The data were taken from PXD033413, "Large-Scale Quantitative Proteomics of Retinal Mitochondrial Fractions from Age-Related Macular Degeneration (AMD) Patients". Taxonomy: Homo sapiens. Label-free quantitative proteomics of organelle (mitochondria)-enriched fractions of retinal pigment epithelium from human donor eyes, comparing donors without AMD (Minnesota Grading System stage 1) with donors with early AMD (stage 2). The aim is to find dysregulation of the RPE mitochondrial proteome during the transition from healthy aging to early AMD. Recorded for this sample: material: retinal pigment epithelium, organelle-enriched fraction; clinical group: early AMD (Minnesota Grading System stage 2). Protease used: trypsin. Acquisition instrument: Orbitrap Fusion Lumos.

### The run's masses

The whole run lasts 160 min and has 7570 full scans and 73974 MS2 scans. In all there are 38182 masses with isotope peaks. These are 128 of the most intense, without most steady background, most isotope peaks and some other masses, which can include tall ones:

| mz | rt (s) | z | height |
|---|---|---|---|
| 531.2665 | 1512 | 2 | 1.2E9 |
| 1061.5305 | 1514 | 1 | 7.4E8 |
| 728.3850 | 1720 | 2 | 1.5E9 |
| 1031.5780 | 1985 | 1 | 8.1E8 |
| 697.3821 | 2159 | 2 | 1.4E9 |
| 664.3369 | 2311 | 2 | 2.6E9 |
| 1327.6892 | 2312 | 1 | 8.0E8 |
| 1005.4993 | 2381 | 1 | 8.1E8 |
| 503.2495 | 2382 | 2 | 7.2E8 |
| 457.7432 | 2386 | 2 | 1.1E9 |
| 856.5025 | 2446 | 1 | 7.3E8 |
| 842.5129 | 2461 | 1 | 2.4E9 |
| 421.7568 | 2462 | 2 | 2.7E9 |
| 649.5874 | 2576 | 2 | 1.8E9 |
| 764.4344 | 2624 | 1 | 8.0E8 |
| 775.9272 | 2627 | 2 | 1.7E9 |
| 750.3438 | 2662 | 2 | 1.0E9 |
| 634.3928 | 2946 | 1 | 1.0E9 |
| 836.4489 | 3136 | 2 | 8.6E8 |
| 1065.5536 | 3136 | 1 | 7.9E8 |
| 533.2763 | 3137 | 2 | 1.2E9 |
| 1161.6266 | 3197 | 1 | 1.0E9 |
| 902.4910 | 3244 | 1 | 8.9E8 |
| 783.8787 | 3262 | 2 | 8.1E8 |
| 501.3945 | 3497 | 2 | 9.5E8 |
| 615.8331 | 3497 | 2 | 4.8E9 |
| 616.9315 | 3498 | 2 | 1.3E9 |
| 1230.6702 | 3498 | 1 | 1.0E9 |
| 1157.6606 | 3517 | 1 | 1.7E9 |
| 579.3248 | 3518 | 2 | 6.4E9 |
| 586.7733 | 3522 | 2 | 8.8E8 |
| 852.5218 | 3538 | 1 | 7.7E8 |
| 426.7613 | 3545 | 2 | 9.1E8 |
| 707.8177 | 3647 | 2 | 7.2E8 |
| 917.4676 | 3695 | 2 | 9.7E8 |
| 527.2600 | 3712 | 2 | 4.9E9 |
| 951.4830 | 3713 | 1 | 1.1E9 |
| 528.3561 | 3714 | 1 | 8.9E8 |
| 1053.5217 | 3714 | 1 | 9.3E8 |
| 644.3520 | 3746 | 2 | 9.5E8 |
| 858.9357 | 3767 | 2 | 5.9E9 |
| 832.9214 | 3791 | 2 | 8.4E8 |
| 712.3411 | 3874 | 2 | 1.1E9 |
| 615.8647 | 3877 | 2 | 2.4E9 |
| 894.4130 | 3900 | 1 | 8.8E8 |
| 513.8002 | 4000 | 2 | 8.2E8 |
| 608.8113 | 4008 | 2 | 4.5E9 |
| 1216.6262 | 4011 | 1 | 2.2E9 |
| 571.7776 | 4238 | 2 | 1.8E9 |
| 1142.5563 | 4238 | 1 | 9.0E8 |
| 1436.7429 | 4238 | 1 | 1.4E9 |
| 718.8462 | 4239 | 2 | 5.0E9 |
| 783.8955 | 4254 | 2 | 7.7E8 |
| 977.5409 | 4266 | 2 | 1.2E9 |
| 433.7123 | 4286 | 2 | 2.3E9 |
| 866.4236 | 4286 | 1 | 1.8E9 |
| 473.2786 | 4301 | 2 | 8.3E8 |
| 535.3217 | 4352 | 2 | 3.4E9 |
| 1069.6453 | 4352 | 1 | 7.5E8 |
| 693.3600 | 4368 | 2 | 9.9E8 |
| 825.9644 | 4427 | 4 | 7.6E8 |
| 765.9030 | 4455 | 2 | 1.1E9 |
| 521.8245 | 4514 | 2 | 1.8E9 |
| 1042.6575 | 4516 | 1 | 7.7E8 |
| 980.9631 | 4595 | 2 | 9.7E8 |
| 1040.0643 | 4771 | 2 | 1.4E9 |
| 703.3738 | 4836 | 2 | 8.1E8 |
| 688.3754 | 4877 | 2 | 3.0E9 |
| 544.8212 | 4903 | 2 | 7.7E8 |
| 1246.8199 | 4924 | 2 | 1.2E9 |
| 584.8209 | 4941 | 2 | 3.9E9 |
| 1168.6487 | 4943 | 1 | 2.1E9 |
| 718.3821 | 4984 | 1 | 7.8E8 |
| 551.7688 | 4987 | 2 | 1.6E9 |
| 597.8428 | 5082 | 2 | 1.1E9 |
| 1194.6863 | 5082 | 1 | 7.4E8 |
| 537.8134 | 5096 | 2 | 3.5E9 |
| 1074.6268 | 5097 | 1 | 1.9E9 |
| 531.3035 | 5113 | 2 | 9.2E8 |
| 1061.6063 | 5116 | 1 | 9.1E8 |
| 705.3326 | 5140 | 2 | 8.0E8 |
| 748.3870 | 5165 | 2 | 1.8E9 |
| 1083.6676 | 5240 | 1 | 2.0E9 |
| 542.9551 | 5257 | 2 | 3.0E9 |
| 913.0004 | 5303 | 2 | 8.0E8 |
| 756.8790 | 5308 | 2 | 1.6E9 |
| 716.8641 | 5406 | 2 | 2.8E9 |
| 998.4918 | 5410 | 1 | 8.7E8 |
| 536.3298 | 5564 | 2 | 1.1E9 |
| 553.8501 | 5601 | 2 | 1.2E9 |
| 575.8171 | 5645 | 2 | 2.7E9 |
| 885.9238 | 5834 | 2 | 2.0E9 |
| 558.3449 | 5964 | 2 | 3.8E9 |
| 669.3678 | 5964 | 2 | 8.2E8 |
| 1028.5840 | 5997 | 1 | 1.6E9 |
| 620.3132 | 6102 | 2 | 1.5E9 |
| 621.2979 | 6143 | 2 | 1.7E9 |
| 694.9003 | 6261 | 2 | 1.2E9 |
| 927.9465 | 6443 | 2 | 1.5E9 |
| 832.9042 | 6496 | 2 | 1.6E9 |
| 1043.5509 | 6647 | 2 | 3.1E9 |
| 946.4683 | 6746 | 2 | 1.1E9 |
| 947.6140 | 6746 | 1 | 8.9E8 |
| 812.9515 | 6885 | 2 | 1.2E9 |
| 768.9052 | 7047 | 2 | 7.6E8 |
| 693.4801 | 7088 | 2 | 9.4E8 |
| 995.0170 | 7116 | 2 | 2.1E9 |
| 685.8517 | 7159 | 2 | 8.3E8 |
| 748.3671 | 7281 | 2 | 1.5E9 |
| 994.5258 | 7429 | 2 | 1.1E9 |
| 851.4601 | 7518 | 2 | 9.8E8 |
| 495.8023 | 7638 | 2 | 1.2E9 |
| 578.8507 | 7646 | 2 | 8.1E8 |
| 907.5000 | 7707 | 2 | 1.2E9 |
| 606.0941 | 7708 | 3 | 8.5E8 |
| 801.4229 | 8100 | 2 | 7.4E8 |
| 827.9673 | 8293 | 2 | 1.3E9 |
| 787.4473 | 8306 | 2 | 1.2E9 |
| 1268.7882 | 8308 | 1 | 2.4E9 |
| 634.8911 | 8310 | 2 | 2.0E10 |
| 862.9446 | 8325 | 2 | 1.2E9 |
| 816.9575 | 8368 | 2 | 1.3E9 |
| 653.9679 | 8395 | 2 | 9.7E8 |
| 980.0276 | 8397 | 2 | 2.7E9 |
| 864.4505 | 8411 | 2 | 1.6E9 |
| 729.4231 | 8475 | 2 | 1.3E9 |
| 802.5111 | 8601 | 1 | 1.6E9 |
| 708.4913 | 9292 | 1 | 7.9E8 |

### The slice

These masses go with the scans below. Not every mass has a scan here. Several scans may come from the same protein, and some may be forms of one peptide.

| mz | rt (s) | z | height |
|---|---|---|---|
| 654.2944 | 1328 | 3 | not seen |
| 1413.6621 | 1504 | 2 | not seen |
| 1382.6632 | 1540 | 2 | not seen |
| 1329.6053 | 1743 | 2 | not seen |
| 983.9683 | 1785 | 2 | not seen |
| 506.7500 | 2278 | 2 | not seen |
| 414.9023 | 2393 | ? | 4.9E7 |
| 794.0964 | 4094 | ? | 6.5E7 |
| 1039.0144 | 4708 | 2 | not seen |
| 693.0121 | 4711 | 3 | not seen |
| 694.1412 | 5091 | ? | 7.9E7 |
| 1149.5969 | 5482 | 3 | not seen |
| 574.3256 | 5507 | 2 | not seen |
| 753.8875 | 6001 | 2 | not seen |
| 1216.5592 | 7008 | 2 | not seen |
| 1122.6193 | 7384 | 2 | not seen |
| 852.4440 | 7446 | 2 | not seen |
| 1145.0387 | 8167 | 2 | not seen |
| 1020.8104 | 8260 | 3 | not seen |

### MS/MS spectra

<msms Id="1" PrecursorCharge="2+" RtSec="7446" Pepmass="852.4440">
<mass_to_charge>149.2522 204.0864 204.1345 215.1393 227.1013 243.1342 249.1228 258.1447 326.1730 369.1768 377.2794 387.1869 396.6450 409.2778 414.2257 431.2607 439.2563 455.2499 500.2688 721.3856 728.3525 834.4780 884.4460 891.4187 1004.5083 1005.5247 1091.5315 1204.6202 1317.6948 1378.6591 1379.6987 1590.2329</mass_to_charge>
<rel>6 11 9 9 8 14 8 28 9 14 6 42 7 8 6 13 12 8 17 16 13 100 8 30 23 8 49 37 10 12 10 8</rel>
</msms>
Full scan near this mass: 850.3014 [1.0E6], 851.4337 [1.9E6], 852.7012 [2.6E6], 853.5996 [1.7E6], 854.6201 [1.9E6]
Assigned peaks:
* 204.1345 = y2
* 215.1393 = internal-IE-CO
* 243.1342 = internal-IE
* 258.1447 = b3
* 369.1768 = b4-H2O
* 387.1869 = b4
* 431.2607 = y4
* 500.2688 = b5
* 728.3525 = y7
* 891.4187 = y8
* 1004.5083 = y9
* 1091.5315 = y10
* 1204.6202 = y11
* 1317.6948 = y12
What it could be:
  SGIEILSLYD[Dehydrated]AENLGK (confidence 75%)
  SGIEILSLYDAE[Dehydrated]NLGK (confidence 10%)
These differ only in where the modification sits.

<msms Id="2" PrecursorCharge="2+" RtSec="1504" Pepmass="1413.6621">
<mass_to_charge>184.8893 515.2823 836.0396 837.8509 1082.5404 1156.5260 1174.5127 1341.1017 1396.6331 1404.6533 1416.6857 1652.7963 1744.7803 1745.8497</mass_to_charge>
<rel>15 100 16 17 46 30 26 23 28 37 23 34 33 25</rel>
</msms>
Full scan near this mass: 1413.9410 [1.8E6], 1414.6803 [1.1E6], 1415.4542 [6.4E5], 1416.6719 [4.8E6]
Assigned peaks:
* 515.2823 = y5
* 1082.5404 = y11
* 1156.5260 = b23^2+
* 1174.5127 = b12
* 1341.1017 = y27-NH3^2+
* 1404.6533 = precursor-H2O^2+
* 1652.7963 = y16
* 1744.7803 = b17
What it could be:
  KAEGAATEEEGTPKESEPQAAAEPAEAK (confidence 60%)

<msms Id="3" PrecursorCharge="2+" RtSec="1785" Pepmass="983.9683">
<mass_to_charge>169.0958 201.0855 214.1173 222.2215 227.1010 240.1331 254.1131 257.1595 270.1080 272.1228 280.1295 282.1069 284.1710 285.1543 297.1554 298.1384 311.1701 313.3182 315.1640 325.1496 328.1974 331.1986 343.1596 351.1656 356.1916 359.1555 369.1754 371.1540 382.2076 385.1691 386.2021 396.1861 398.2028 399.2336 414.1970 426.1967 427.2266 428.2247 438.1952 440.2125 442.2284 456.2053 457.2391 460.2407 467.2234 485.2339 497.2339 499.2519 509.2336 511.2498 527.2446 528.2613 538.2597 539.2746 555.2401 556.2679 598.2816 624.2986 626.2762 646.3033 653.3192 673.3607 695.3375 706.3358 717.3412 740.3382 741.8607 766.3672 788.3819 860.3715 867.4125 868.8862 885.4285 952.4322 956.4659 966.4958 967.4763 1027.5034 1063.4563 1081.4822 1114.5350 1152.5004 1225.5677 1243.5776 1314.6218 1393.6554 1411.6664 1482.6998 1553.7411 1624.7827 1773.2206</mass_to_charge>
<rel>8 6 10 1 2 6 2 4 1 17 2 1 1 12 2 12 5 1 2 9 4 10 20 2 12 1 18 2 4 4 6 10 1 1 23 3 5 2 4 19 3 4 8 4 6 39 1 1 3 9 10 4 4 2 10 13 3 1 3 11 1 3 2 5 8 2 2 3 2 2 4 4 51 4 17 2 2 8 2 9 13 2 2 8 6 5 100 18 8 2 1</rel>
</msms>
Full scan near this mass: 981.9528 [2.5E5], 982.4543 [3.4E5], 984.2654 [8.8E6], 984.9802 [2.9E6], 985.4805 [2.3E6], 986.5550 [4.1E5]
Assigned peaks:
* 169.0958 = internal-AP
* 201.0855 = internal-AE
* 214.1173 = internal-AAA
* 227.1010 = internal-EP
* 240.1331 = internal-AAP
* 254.1131 = b3-H2O
* 272.1228 = b3
* 280.1295 = internal-PAE-H2O
* 285.1543 = internal-AAAA
* 297.1554 = internal-PAAG
* 298.1384 = internal-PAE
* 311.1701 = internal-AAAP
* 315.1640 = a4
* 325.1496 = b4-H2O
* 331.1986 = y3
* 343.1596 = b4
* 359.1555 = internal-AESA
* 369.1754 = internal-APAE
* 385.1691 = internal-PAES
* 386.2021 = a5
* 396.1861 = b5-H2O
* 414.1970 = b5
* 426.1967 = internal-PAAGE
* 442.2284 = y4-H2O
* 456.2053 = internal-PAESA
* 457.2391 = a6
* 460.2407 = y4
* 467.2234 = b6-H2O
* 485.2339 = b6
* 527.2446 = internal-PAESAA
* 538.2597 = b7-H2O
* 555.2401 = internal-PAAGEE
* 556.2679 = b7
* 646.3033 = y6
* 653.3192 = b8
* 706.3358 = y15^2+
* 717.3412 = y7
* 741.8607 = y16^2+
* 788.3819 = y8
* 867.4125 = y9-H2O
* 885.4285 = y9
* 956.4659 = y10
* 1027.5034 = y11
* 1114.5350 = y12
* 1225.5677 = y13-H2O
* 1243.5776 = y13
* 1314.6218 = y14
* 1393.6554 = y15-H2O
* 1411.6664 = y15
* 1482.6998 = y16
* 1553.7411 = y17
* 1624.7827 = y18
What it could be:
  AAEAAAAPAESAAPAAGEEPSK (confidence 99%)

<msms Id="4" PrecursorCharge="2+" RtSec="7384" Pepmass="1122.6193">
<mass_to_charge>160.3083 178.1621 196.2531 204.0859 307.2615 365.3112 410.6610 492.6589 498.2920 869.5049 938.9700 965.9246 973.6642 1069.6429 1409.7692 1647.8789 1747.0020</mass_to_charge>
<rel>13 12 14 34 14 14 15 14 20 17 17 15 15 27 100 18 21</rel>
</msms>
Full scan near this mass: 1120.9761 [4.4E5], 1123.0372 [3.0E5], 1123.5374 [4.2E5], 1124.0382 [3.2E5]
Assigned peaks:
* 498.2920 = b5
* 869.5049 = y8
* 1069.6429 = y10
* 1409.7692 = y14
* 1647.8789 = y16
What it could be:
  VDAVLVTHPGADSLPGLNSLLR (confidence 60%)

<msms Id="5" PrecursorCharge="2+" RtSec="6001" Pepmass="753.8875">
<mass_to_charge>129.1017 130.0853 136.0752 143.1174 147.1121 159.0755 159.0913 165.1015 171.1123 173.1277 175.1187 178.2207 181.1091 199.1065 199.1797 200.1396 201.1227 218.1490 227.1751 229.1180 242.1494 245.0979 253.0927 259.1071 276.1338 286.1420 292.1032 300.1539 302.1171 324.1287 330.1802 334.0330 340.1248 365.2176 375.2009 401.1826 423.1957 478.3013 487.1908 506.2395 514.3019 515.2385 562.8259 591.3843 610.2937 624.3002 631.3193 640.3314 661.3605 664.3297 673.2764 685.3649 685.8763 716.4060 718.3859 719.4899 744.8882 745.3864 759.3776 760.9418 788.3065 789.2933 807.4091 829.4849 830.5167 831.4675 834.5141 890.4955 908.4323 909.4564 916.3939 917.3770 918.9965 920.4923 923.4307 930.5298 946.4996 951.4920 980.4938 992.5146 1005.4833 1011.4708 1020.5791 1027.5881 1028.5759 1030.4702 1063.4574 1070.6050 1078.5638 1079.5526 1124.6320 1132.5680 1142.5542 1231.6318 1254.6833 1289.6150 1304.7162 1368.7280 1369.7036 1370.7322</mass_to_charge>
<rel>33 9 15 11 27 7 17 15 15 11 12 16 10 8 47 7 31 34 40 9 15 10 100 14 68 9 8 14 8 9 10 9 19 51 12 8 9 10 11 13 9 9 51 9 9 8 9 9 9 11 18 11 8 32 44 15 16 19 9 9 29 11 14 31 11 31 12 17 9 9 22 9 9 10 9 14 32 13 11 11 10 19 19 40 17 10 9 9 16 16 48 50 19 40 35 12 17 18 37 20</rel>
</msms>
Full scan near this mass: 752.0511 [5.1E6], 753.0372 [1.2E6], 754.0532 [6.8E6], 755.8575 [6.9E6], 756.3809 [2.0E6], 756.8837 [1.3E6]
Assigned peaks:
* 129.1017 = y1-H2O
* 130.0853 = y1-NH3
* 147.1121 = y1
* 159.0913 = immonium W
* 200.1396 = y2-H2O
* 201.1227 = y2-NH3
* 218.1490 = y2
* 253.0927 = b2
* 340.1248 = b3
* 365.2176 = y3
* 478.3013 = y4
* 487.1908 = b4
* 506.2395 = b8-H2O^2+
* 515.2385 = b8^2+
* 591.3843 = y5
* 673.2764 = b5
* 685.3649 = y11^2+
* 719.4899 = y6
* 744.8882 = precursor-H2O^2+
* 745.3864 = precursor-NH3^2+
* 788.3065 = b6
* 834.5141 = y7
* 916.3939 = b7
* 1011.4708 = b8-H2O
* 1020.5791 = y8
* 1142.5542 = b9
* 1254.6833 = y10
* 1289.6150 = b10
* 1369.7036 = y11
What it could be:
  HDSFWDKLIFAK (confidence 99%)

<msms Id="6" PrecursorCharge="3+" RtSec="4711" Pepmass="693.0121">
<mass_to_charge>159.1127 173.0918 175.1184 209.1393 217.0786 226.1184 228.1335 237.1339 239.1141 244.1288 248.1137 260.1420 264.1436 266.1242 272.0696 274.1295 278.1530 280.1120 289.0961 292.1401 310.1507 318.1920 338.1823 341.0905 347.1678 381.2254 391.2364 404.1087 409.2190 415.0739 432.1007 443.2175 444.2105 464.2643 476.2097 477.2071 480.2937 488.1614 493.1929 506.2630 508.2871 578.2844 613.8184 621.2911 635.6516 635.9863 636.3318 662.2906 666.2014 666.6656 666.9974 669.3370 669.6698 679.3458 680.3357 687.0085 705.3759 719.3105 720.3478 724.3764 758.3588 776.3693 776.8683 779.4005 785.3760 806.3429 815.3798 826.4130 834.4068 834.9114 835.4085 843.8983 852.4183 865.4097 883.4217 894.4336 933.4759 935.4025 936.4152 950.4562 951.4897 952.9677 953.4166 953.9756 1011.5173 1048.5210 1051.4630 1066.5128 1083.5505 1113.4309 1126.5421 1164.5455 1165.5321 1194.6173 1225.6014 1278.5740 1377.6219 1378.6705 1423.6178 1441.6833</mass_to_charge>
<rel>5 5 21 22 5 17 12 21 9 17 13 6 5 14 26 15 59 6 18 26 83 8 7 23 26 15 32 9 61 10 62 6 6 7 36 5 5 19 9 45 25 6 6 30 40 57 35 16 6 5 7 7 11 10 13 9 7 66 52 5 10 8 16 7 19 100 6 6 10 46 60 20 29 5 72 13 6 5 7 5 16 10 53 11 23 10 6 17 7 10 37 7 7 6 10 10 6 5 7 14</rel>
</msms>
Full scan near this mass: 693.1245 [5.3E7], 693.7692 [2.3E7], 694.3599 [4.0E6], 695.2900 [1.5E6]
Assigned peaks:
* 173.0918 = b2
* 209.1393 = internal-HV-CO
* 228.1335 = internal-VQ
* 237.1339 = internal-HV
* 239.1141 = internal-TH
* 244.1288 = internal-DK
* 260.1420 = y2-H2O
* 278.1530 = y2
* 292.1401 = b3-H2O
* 310.1507 = b3
* 338.1823 = internal-THV
* 381.2254 = a4
* 391.2364 = y3
* 409.2190 = b4
* 444.2105 = internal-VQSE
* 464.2643 = internal-HVVQ
* 480.2937 = a5
* 493.1929 = internal-YVDD
* 506.2630 = y4
* 508.2871 = b5
* 621.2911 = y5
* 635.6516 = y16^3+
* 635.9863 = y16^3+ isotope
* 669.3370 = y17^3+
* 669.6698 = y17^3+ isotope
* 679.3458 = b12^2+
* 687.0085 = precursor-H2O^3+
* 776.3693 = y13-H2O^2+
* 776.8683 = y13-NH3^2+
* 785.3760 = y13^2+
* 834.4068 = b8-H2O
* 834.9114 = y14^2+
* 835.4085 = y14^2+ isotope
* 843.8983 = b15^2+
* 852.4183 = b8
* 865.4097 = y7-H2O
* 883.4217 = y7
* 933.4759 = b9-H2O
* 951.4897 = b9
* 952.9677 = y16^2+
* 1011.5173 = y8
* 1066.5128 = b10
* 1126.5421 = y9
* 1194.6173 = b11
* 1225.6014 = y10
* 1441.6833 = y12
What it could be:
  ATHVVQSEVDKYVDDIMK (confidence 99%)

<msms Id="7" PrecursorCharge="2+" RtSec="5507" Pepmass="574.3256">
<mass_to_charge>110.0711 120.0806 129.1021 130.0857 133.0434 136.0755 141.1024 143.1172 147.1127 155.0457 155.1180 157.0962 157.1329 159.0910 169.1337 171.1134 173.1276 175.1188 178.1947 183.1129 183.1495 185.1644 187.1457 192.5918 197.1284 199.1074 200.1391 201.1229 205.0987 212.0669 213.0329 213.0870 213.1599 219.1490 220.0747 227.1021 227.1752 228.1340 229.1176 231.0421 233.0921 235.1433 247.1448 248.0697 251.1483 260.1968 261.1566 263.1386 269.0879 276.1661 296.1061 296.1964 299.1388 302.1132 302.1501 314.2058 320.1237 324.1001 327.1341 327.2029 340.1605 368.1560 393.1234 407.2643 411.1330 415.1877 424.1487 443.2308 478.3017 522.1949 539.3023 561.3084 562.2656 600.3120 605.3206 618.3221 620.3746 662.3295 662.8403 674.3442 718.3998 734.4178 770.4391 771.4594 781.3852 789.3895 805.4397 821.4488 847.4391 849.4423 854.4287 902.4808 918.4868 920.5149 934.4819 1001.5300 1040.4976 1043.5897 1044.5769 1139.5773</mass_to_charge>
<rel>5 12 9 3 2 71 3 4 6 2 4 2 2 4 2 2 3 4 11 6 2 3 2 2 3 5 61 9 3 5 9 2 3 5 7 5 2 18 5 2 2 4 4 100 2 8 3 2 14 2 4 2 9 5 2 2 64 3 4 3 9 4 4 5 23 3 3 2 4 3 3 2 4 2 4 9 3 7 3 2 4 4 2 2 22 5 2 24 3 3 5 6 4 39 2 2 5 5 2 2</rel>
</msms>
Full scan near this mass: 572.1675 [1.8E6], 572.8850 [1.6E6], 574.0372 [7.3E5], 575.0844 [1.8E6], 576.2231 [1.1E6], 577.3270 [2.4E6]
Assigned peaks:
* 120.0806 = immonium F
* 129.1021 = y1-H2O
* 130.0857 = y1-NH3
* 147.1127 = y1
* 200.1391 = a2
* 228.1340 = b2
* 260.1968 = y2
* 327.2029 = b3
* 407.2643 = y3
* 478.3017 = y4
* 620.3746 = y6
* 734.4178 = y7
* 821.4488 = y8
* 920.5149 = y9
* 1001.5300 = b10
What it could be:
  NIVSNAAAFLK (confidence 99%)

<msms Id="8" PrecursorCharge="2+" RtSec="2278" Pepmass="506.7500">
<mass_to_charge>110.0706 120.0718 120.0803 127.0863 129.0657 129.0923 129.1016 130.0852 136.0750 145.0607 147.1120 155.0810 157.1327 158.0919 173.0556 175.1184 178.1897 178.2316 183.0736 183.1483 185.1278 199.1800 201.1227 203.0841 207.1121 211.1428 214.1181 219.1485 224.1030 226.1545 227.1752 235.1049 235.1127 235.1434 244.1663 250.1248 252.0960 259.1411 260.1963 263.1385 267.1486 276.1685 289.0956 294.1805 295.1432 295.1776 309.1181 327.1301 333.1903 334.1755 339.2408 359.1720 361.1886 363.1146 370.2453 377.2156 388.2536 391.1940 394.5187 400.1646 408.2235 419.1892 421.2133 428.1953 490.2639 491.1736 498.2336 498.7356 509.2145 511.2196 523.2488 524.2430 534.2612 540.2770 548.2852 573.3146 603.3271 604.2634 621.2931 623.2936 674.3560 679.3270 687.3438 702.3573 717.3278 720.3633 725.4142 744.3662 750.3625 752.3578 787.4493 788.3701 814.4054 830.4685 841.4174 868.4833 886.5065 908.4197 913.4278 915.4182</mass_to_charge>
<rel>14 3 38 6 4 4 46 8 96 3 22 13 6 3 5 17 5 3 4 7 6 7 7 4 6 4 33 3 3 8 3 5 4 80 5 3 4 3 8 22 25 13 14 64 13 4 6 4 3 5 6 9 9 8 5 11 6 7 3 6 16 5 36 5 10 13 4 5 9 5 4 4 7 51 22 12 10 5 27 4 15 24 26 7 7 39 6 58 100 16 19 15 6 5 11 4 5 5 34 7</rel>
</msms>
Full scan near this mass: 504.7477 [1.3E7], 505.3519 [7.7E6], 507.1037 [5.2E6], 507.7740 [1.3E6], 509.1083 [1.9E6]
Assigned peaks:
* 129.1016 = y1-H2O
* 130.0852 = y1-NH3
* 136.0750 = immonium Y
* 147.1120 = y1
* 235.1434 = a2
* 260.1963 = y2
* 263.1385 = b2
* 334.1755 = b3
* 363.1146 = internal-AMC[Carbamidomethyl]
* 370.2453 = y3-H2O
* 388.2536 = y3
* 491.1736 = internal-AMC[Carbamidomethyl]Q
* 498.2336 = precursor-NH3^2+
* 498.7356 = precursor-NH3^2+ isotope
* 548.2852 = y4
* 679.3270 = y5
* 750.3625 = y6
* 913.4278 = y7
What it could be:
  VYAMC[Carbamidomethyl]QIK (confidence 99%)

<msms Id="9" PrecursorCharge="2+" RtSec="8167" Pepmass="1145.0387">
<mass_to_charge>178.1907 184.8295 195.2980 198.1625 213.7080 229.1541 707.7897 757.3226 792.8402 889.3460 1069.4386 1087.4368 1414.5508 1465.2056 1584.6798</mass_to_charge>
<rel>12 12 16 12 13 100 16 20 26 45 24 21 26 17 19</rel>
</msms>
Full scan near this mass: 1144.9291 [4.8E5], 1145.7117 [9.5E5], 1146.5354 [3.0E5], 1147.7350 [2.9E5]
Assigned peaks:
* 229.1541 = y2
* 707.7897 = b12^2+
* 757.3226 = b13^2+
* 792.8402 = b14^2+
* 889.3460 = b7
* 1069.4386 = b9-H2O
* 1087.4368 = b9
* 1414.5508 = b12
* 1584.6798 = b14
What it could be:
  C[Carbamidomethyl]VEHAYEPTPDDVAISYLPL (confidence 90%)

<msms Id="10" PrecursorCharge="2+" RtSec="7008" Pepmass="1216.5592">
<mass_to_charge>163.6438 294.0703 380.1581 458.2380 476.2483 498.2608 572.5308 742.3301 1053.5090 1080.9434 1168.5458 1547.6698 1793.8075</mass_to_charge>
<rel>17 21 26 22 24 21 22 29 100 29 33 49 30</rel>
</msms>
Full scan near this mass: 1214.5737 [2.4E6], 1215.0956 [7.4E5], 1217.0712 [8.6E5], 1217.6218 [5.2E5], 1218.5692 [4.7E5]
Assigned peaks:
* 458.2380 = b4-H2O
* 476.2483 = b4
* 498.2608 = y4
* 742.3301 = y6
* 1053.5090 = y9
* 1168.5458 = y10
* 1547.6698 = y13
* 1793.8075 = y15
What it could be:
  FIQSYFVTDYDPTIEDSYTK (confidence 45%)
  FLQSYFVTDYDPTIEDSYTK (confidence 45%)
Leucine and isoleucine cannot be told apart here.

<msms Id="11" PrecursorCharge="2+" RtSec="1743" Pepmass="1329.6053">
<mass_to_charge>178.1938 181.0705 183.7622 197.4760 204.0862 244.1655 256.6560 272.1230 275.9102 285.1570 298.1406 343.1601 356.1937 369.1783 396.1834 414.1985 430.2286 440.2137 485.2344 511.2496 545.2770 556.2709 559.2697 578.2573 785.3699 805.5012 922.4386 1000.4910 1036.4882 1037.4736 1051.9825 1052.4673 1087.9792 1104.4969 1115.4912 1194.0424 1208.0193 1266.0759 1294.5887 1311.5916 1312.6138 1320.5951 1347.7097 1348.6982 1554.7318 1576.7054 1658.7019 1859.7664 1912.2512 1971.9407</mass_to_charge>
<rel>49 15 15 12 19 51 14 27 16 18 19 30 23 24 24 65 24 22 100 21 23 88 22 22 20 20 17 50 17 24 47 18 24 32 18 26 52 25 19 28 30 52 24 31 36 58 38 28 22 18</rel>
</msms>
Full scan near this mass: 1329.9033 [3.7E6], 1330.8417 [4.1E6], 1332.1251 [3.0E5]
Assigned peaks:
* 244.1655 = y2
* 272.1230 = b3
* 285.1570 = internal-AAAA
* 343.1601 = b4
* 396.1834 = b5-H2O
* 414.1985 = b5
* 430.2286 = y4
* 485.2344 = b6
* 556.2709 = b7
* 559.2697 = y5
* 1000.4910 = y9
* 1051.9825 = y21^2+
* 1104.4969 = b13
* 1194.0424 = y25^2+
* 1208.0193 = b26^2+
* 1320.5951 = precursor-H2O^2+
* 1554.7318 = y15
* 1658.7019 = b19
What it could be:
  AAEAAAAPAESAAPAAGEEPSKEEGEPK + a sodium ion in place of a proton (+21.982 Da) (site open) (confidence 40%)

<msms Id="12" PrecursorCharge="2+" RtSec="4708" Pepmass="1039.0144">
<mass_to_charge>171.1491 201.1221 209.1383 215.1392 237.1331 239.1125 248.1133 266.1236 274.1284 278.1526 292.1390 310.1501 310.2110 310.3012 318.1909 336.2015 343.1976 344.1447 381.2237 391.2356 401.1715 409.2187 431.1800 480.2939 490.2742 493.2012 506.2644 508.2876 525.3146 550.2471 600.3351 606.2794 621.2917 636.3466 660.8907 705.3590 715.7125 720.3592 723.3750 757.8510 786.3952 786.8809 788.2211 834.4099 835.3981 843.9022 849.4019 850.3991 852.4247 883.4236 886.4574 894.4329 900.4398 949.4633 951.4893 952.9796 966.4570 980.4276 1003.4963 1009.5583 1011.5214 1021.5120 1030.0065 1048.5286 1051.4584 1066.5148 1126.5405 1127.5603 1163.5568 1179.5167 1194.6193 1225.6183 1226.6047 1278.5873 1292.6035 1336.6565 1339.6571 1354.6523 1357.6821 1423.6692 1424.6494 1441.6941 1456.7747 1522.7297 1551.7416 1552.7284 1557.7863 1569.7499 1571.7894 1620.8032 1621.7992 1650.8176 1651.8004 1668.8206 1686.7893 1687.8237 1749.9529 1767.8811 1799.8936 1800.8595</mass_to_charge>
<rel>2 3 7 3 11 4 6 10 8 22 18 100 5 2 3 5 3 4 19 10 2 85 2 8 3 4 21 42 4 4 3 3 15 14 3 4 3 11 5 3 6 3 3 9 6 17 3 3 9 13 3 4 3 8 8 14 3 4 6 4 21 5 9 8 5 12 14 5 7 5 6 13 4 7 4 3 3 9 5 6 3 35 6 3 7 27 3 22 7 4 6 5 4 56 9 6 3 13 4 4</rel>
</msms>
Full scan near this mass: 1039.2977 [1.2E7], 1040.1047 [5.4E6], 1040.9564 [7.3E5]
Same neutral mass as scan 6, at another charge and at about the same time. Shared peaks include that scan's y4, y5, y7, y8, y9, y10, y12 and y16^2+.
Assigned peaks:
* 209.1383 = internal-HV-CO
* 237.1331 = internal-HV
* 239.1125 = internal-TH
* 278.1526 = y2
* 292.1390 = b3-H2O
* 310.1501 = b3
* 336.2015 = internal-HVV
* 343.1976 = internal-VDK
* 344.1447 = internal-EVD
* 381.2237 = a4
* 391.2356 = y3
* 409.2187 = b4
* 431.1800 = internal-SEVD
* 480.2939 = a5
* 490.2742 = b5-H2O
* 506.2644 = y4
* 508.2876 = b5
* 621.2917 = y5
* 636.3466 = b6
* 705.3590 = b7-H2O
* 720.3592 = y6
* 723.3750 = b7
* 786.3952 = b14^2+
* 834.4099 = b8-H2O
* 835.3981 = b8-NH3
* 843.9022 = b15^2+
* 852.4247 = b8
* 883.4236 = y7
* 900.4398 = b16^2+
* 951.4893 = b9
* 952.9796 = y16^2+
* 1003.4963 = y17^2+
* 1011.5214 = y8
* 1030.0065 = precursor-H2O^2+
* 1066.5148 = b10
* 1126.5405 = y9
* 1194.6193 = b11
* 1225.6183 = y10
* 1336.6565 = y11-H2O
* 1339.6571 = b12-H2O
* 1354.6523 = y11
* 1357.6821 = b12
* 1423.6692 = y12-H2O
* 1424.6494 = y12-NH3
* 1441.6941 = y12
* 1551.7416 = y13-H2O
* 1552.7284 = y13-NH3
* 1569.7499 = y13
* 1571.7894 = b14
* 1650.8176 = y14-H2O
* 1651.8004 = y14-NH3
* 1668.8206 = y14
* 1686.7893 = b15
* 1767.8811 = y15
* 1799.8936 = b16
What it could be:
  ATHVVQSEVDKYVDDIMK (confidence 99%)

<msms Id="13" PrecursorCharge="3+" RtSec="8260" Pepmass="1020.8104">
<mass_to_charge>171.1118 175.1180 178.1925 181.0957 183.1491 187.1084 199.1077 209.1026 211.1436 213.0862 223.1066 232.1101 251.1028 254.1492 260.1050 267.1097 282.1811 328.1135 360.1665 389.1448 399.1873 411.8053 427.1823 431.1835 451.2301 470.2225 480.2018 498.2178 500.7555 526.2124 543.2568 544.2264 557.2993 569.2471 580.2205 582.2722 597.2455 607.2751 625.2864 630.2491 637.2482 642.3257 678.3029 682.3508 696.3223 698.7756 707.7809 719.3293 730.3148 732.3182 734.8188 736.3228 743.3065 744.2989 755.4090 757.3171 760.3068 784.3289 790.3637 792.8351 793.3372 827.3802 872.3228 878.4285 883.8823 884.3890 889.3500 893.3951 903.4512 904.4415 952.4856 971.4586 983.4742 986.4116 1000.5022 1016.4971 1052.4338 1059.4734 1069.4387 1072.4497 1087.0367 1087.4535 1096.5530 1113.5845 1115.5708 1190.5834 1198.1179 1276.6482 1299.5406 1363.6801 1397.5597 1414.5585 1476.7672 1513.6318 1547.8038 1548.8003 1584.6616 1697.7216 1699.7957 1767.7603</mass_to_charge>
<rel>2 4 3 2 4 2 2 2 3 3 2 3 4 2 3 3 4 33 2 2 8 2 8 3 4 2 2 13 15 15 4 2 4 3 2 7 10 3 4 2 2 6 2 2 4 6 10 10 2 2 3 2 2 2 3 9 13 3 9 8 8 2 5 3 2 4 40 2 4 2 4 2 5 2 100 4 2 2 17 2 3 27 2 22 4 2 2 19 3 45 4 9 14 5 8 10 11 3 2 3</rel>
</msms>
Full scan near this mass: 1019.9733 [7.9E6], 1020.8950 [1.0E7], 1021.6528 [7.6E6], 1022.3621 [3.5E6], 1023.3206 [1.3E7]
Against scan 9, this peptide measures about 771.35 Da heavier. Recurring here: that scan's b7, b9, b12, b12^2+, b13^2+, b14 and b14^2+. Shifted by that mass: scan 9's y2 to 1000.5022 (y8 here).
Assigned peaks:
* 171.1118 = internal-VA
* 175.1180 = y1
* 181.0957 = internal-PT-H2O
* 183.1491 = internal-LP-CO
* 199.1077 = internal-PT
* 209.1026 = internal-HA
* 211.1436 = internal-LP
* 213.0862 = internal-PD
* 223.1066 = internal-SY-CO
* 232.1101 = a2
* 251.1028 = internal-SY
* 260.1050 = b2
* 267.1097 = internal-EH
* 282.1811 = internal-PLA
* 328.1135 = internal-PDD
* 360.1665 = y5^2+
* 389.1448 = b3
* 427.1823 = internal-PDDV
* 451.2301 = y3
* 498.2178 = internal-PDDVA
* 500.7555 = y8^2+
* 526.2124 = b4
* 544.2264 = b9^2+
* 557.2993 = y9^2+
* 569.2471 = a5
* 582.2722 = y4
* 597.2455 = b5
* 625.2864 = internal-PTPDDV
* 682.3508 = y11^2+
* 698.7756 = b12-H2O^2+
* 707.7809 = b12^2+
* 719.3293 = y5
* 732.3182 = a6
* 757.3171 = b13^2+
* 760.3068 = b6
* 790.3637 = y6
* 792.8351 = b14^2+
* 793.3372 = b14^2+ isotope
* 883.8823 = b16-H2O^2+
* 884.3890 = b16-H2O^2+ isotope
* 889.3500 = b7
* 903.4512 = y7
* 983.4742 = y8-NH3
* 986.4116 = b8
* 1000.5022 = y8
* 1069.4387 = b9-H2O
* 1087.4535 = b9
* 1096.5530 = y9-NH3
* 1113.5845 = y9
* 1276.6482 = y10
* 1299.5406 = b11
* 1363.6801 = y11
* 1414.5585 = b12
* 1476.7672 = y12
* 1513.6318 = b13
* 1547.8038 = y13
* 1548.8003 = y13 isotope
* 1584.6616 = b14
What it could be:
  C[Carbamidomethyl]VEHAYEPTPDDVAISYLPLAHMFER (confidence 99%)

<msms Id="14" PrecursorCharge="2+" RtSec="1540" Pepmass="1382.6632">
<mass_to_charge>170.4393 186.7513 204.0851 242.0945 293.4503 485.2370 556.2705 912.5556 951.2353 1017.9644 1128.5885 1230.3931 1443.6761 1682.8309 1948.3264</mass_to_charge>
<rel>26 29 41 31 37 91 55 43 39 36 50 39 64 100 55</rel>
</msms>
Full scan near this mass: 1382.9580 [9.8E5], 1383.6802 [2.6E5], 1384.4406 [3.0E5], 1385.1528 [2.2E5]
Relative to scan 3, this peptide measures about 797.39 Da heavier. Recurring here: that scan's b6 and b7. Shifted by that mass: that scan's y3 to 1128.5885 (y10 here), y6 to 1443.6761 (y13 here), y9 to 1682.8309 (y16 here).
Assigned peaks:
* 485.2370 = b6
* 556.2705 = b7
* 1128.5885 = y10
* 1443.6761 = y13
* 1682.8309 = y16
What it could be:
  AAEAAAAPAESAAPAAGEEPSKEEGEPKK (confidence 60%)

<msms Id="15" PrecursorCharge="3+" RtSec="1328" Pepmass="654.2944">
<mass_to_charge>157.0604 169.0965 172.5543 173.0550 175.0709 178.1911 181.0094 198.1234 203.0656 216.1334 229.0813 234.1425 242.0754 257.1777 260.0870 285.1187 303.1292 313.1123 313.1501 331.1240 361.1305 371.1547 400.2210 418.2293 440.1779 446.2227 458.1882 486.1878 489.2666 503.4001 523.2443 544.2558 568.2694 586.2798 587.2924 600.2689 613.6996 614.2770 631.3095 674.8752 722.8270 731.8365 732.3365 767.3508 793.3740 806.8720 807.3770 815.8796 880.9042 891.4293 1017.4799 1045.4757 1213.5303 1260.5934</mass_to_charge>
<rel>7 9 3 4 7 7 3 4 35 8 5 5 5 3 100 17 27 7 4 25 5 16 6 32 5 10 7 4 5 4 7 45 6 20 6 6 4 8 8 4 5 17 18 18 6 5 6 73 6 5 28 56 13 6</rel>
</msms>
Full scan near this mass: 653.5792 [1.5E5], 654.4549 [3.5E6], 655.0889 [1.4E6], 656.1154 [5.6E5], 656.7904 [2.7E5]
Assigned peaks:
* 169.0965 = internal-AP
* 173.0550 = internal-DG
* 175.0709 = a2
* 203.0656 = b2
* 216.1334 = y2-H2O
* 234.1425 = y2
* 242.0754 = b3-H2O
* 260.0870 = b3
* 303.1292 = a4
* 313.1123 = b4-H2O
* 331.1240 = b4
* 371.1547 = internal-PASD
* 400.2210 = y4-H2O
* 418.2293 = y4
* 458.1882 = internal-PASDS
* 489.2666 = y5
* 523.2443 = y11^2+
* 586.2798 = internal-PASDSK
* 587.2924 = y12^2+
* 722.8270 = y15-H2O^2+
* 731.8365 = y15^2+
* 732.3365 = y15^2+ isotope
* 767.3508 = y16^2+
* 806.8720 = y17-H2O^2+
* 807.3770 = y17-NH3^2+
* 815.8796 = y17^2+
* 1045.4757 = y11
* 1260.5934 = y13
What it could be:
  SDGAPASDSKPGS[Formyl]SEAAPSSK (confidence 40%)
  SDGAPASDSKPGSS[Formyl]EAAPSSK (confidence 40%)
These differ only in where the modification sits.

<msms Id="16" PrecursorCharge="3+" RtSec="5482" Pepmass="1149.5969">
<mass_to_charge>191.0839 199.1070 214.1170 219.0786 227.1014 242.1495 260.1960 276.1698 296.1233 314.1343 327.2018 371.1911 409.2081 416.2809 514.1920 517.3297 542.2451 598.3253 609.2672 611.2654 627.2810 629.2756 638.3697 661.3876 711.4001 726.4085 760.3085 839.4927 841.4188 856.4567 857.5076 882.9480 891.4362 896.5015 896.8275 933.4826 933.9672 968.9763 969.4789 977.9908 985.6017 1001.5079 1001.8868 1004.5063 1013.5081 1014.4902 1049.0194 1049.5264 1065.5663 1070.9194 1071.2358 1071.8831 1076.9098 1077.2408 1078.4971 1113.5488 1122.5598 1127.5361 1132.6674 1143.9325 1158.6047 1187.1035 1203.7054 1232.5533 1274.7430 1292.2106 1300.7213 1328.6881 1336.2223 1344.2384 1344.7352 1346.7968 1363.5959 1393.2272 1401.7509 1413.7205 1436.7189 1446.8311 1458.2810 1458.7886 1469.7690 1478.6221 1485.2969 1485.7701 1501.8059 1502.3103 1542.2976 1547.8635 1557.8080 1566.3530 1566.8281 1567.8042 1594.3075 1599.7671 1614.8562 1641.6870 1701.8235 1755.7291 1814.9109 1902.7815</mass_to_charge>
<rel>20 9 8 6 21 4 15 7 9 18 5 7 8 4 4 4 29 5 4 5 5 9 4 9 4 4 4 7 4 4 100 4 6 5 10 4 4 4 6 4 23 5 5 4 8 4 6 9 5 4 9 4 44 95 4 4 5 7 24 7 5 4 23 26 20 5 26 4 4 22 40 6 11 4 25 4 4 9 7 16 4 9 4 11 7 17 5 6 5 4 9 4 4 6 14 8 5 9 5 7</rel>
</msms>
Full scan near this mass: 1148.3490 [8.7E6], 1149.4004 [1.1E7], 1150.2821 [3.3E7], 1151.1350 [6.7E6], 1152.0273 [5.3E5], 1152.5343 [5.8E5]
Assigned peaks:
* 191.0839 = a2
* 214.1170 = internal-AAA
* 219.0786 = b2
* 260.1960 = y2
* 296.1233 = internal-PES-H2O
* 314.1343 = internal-PES
* 371.1911 = internal-P[Oxidation]GVT
* 416.2809 = y4
* 514.1920 = b5-H2O
* 517.3297 = y5
* 542.2451 = internal-PESLD
* 627.2810 = b6-H2O
* 629.2756 = internal-PESLDS
* 661.3876 = y7
* 760.3085 = b7
* 839.4927 = y9-H2O
* 857.5076 = y9
* 985.6017 = y10
* 1076.9098 = y33^3+
* 1077.2408 = y33^3+ isotope
* 1132.6674 = y11
* 1143.9325 = precursor-NH3^3+
* 1203.7054 = y12
* 1274.7430 = y13
* 1292.2106 = y27-NH3^2+
* 1300.7213 = y27^2+
* 1344.2384 = y28^2+
* 1344.7352 = y28^2+ isotope
* 1393.2272 = y29-NH3^2+
* 1401.7509 = y29^2+
* 1458.2810 = y30^2+
* 1458.7886 = y30^2+ isotope
* 1501.8059 = y31^2+
* 1502.3103 = y31^2+ isotope
* 1557.8080 = y32-NH3^2+
* 1594.3075 = b33^2+
* 1614.8562 = y33^2+
What it could be:
  SMPESLDSPTSGR[Methyl]P[Oxidation]GVTSLTAAAAFKPVGSTGVIK (confidence 35%)

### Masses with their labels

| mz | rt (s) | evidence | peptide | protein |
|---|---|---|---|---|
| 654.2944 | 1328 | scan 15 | SDGAPASDSKPGS[Formyl]SEAAPSSK (site uncertain) | BASP1 |
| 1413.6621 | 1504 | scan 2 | KAEGAATEEEGTPKESEPQAAAEPAEAK (uncertain) | BASP1, if the peptide is right |
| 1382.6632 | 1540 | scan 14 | AAEAAAAPAESAAPAAGEEPSKEEGEPKK (uncertain) | BASP1, if the peptide is right |
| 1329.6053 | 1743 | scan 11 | AAEAAAAPAESAAPAAGEEPSKEEGEPK + a sodium ion in place of a proton (+21.982 Da) (site open) (only a guess) | BASP1, if the peptide is right |
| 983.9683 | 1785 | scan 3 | AAEAAAAPAESAAPAAGEEPSK | BASP1 |
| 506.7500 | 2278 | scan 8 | VYAMC[Carbamidomethyl]QIK | SEC24B |
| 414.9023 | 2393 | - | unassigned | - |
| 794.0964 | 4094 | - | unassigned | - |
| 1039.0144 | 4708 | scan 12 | ATHVVQSEVDKYVDDIMK | ELMOD2 |
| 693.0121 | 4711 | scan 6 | ATHVVQSEVDKYVDDIMK | ELMOD2 |
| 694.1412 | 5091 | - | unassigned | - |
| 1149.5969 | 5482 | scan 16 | SMPESLDSPTSGR[Methyl]P[Oxidation]GVTSLTAAAAFKPVGSTGVIK (only a guess) | PDLIM5, if the peptide is right |
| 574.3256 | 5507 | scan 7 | NIVSNAAAFLK | ACSL5 |
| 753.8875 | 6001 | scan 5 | HDSFWDKLIFAK | ACSL5 |
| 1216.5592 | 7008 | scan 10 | FIQSYFVTDYDPTIEDSYTK (I or L uncertain) | RRAS2 |
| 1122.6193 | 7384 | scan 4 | VDAVLVTHPGADSLPGLNSLLR (uncertain) | MAP1S, if the peptide is right |
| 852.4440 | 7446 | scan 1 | SGIEILSLYD[Dehydrated]AENLGK (site uncertain) | ACSL5 |
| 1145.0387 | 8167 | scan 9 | C[Carbamidomethyl]VEHAYEPTPDDVAISYLPL | ACSL5 |
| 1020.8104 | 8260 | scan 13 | C[Carbamidomethyl]VEHAYEPTPDDVAISYLPLAHMFER | ACSL5 |

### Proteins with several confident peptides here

- Scans 1, 5, 7, 9 and 13: 5 peptides of Long-chain-fatty-acid--CoA ligase 5 (ACSL5, Q9ULC5). These scans cover residues 226-241, 277-313 and 393-404 of its 683 residues.
- Scans 3 and 15: 2 peptides of Brain acid soluble protein 1 (BASP1, P80723). These scans cover residues 122-143 and 164-184 of its 227 residues. Scans 2, 11 and 14 may belong here too.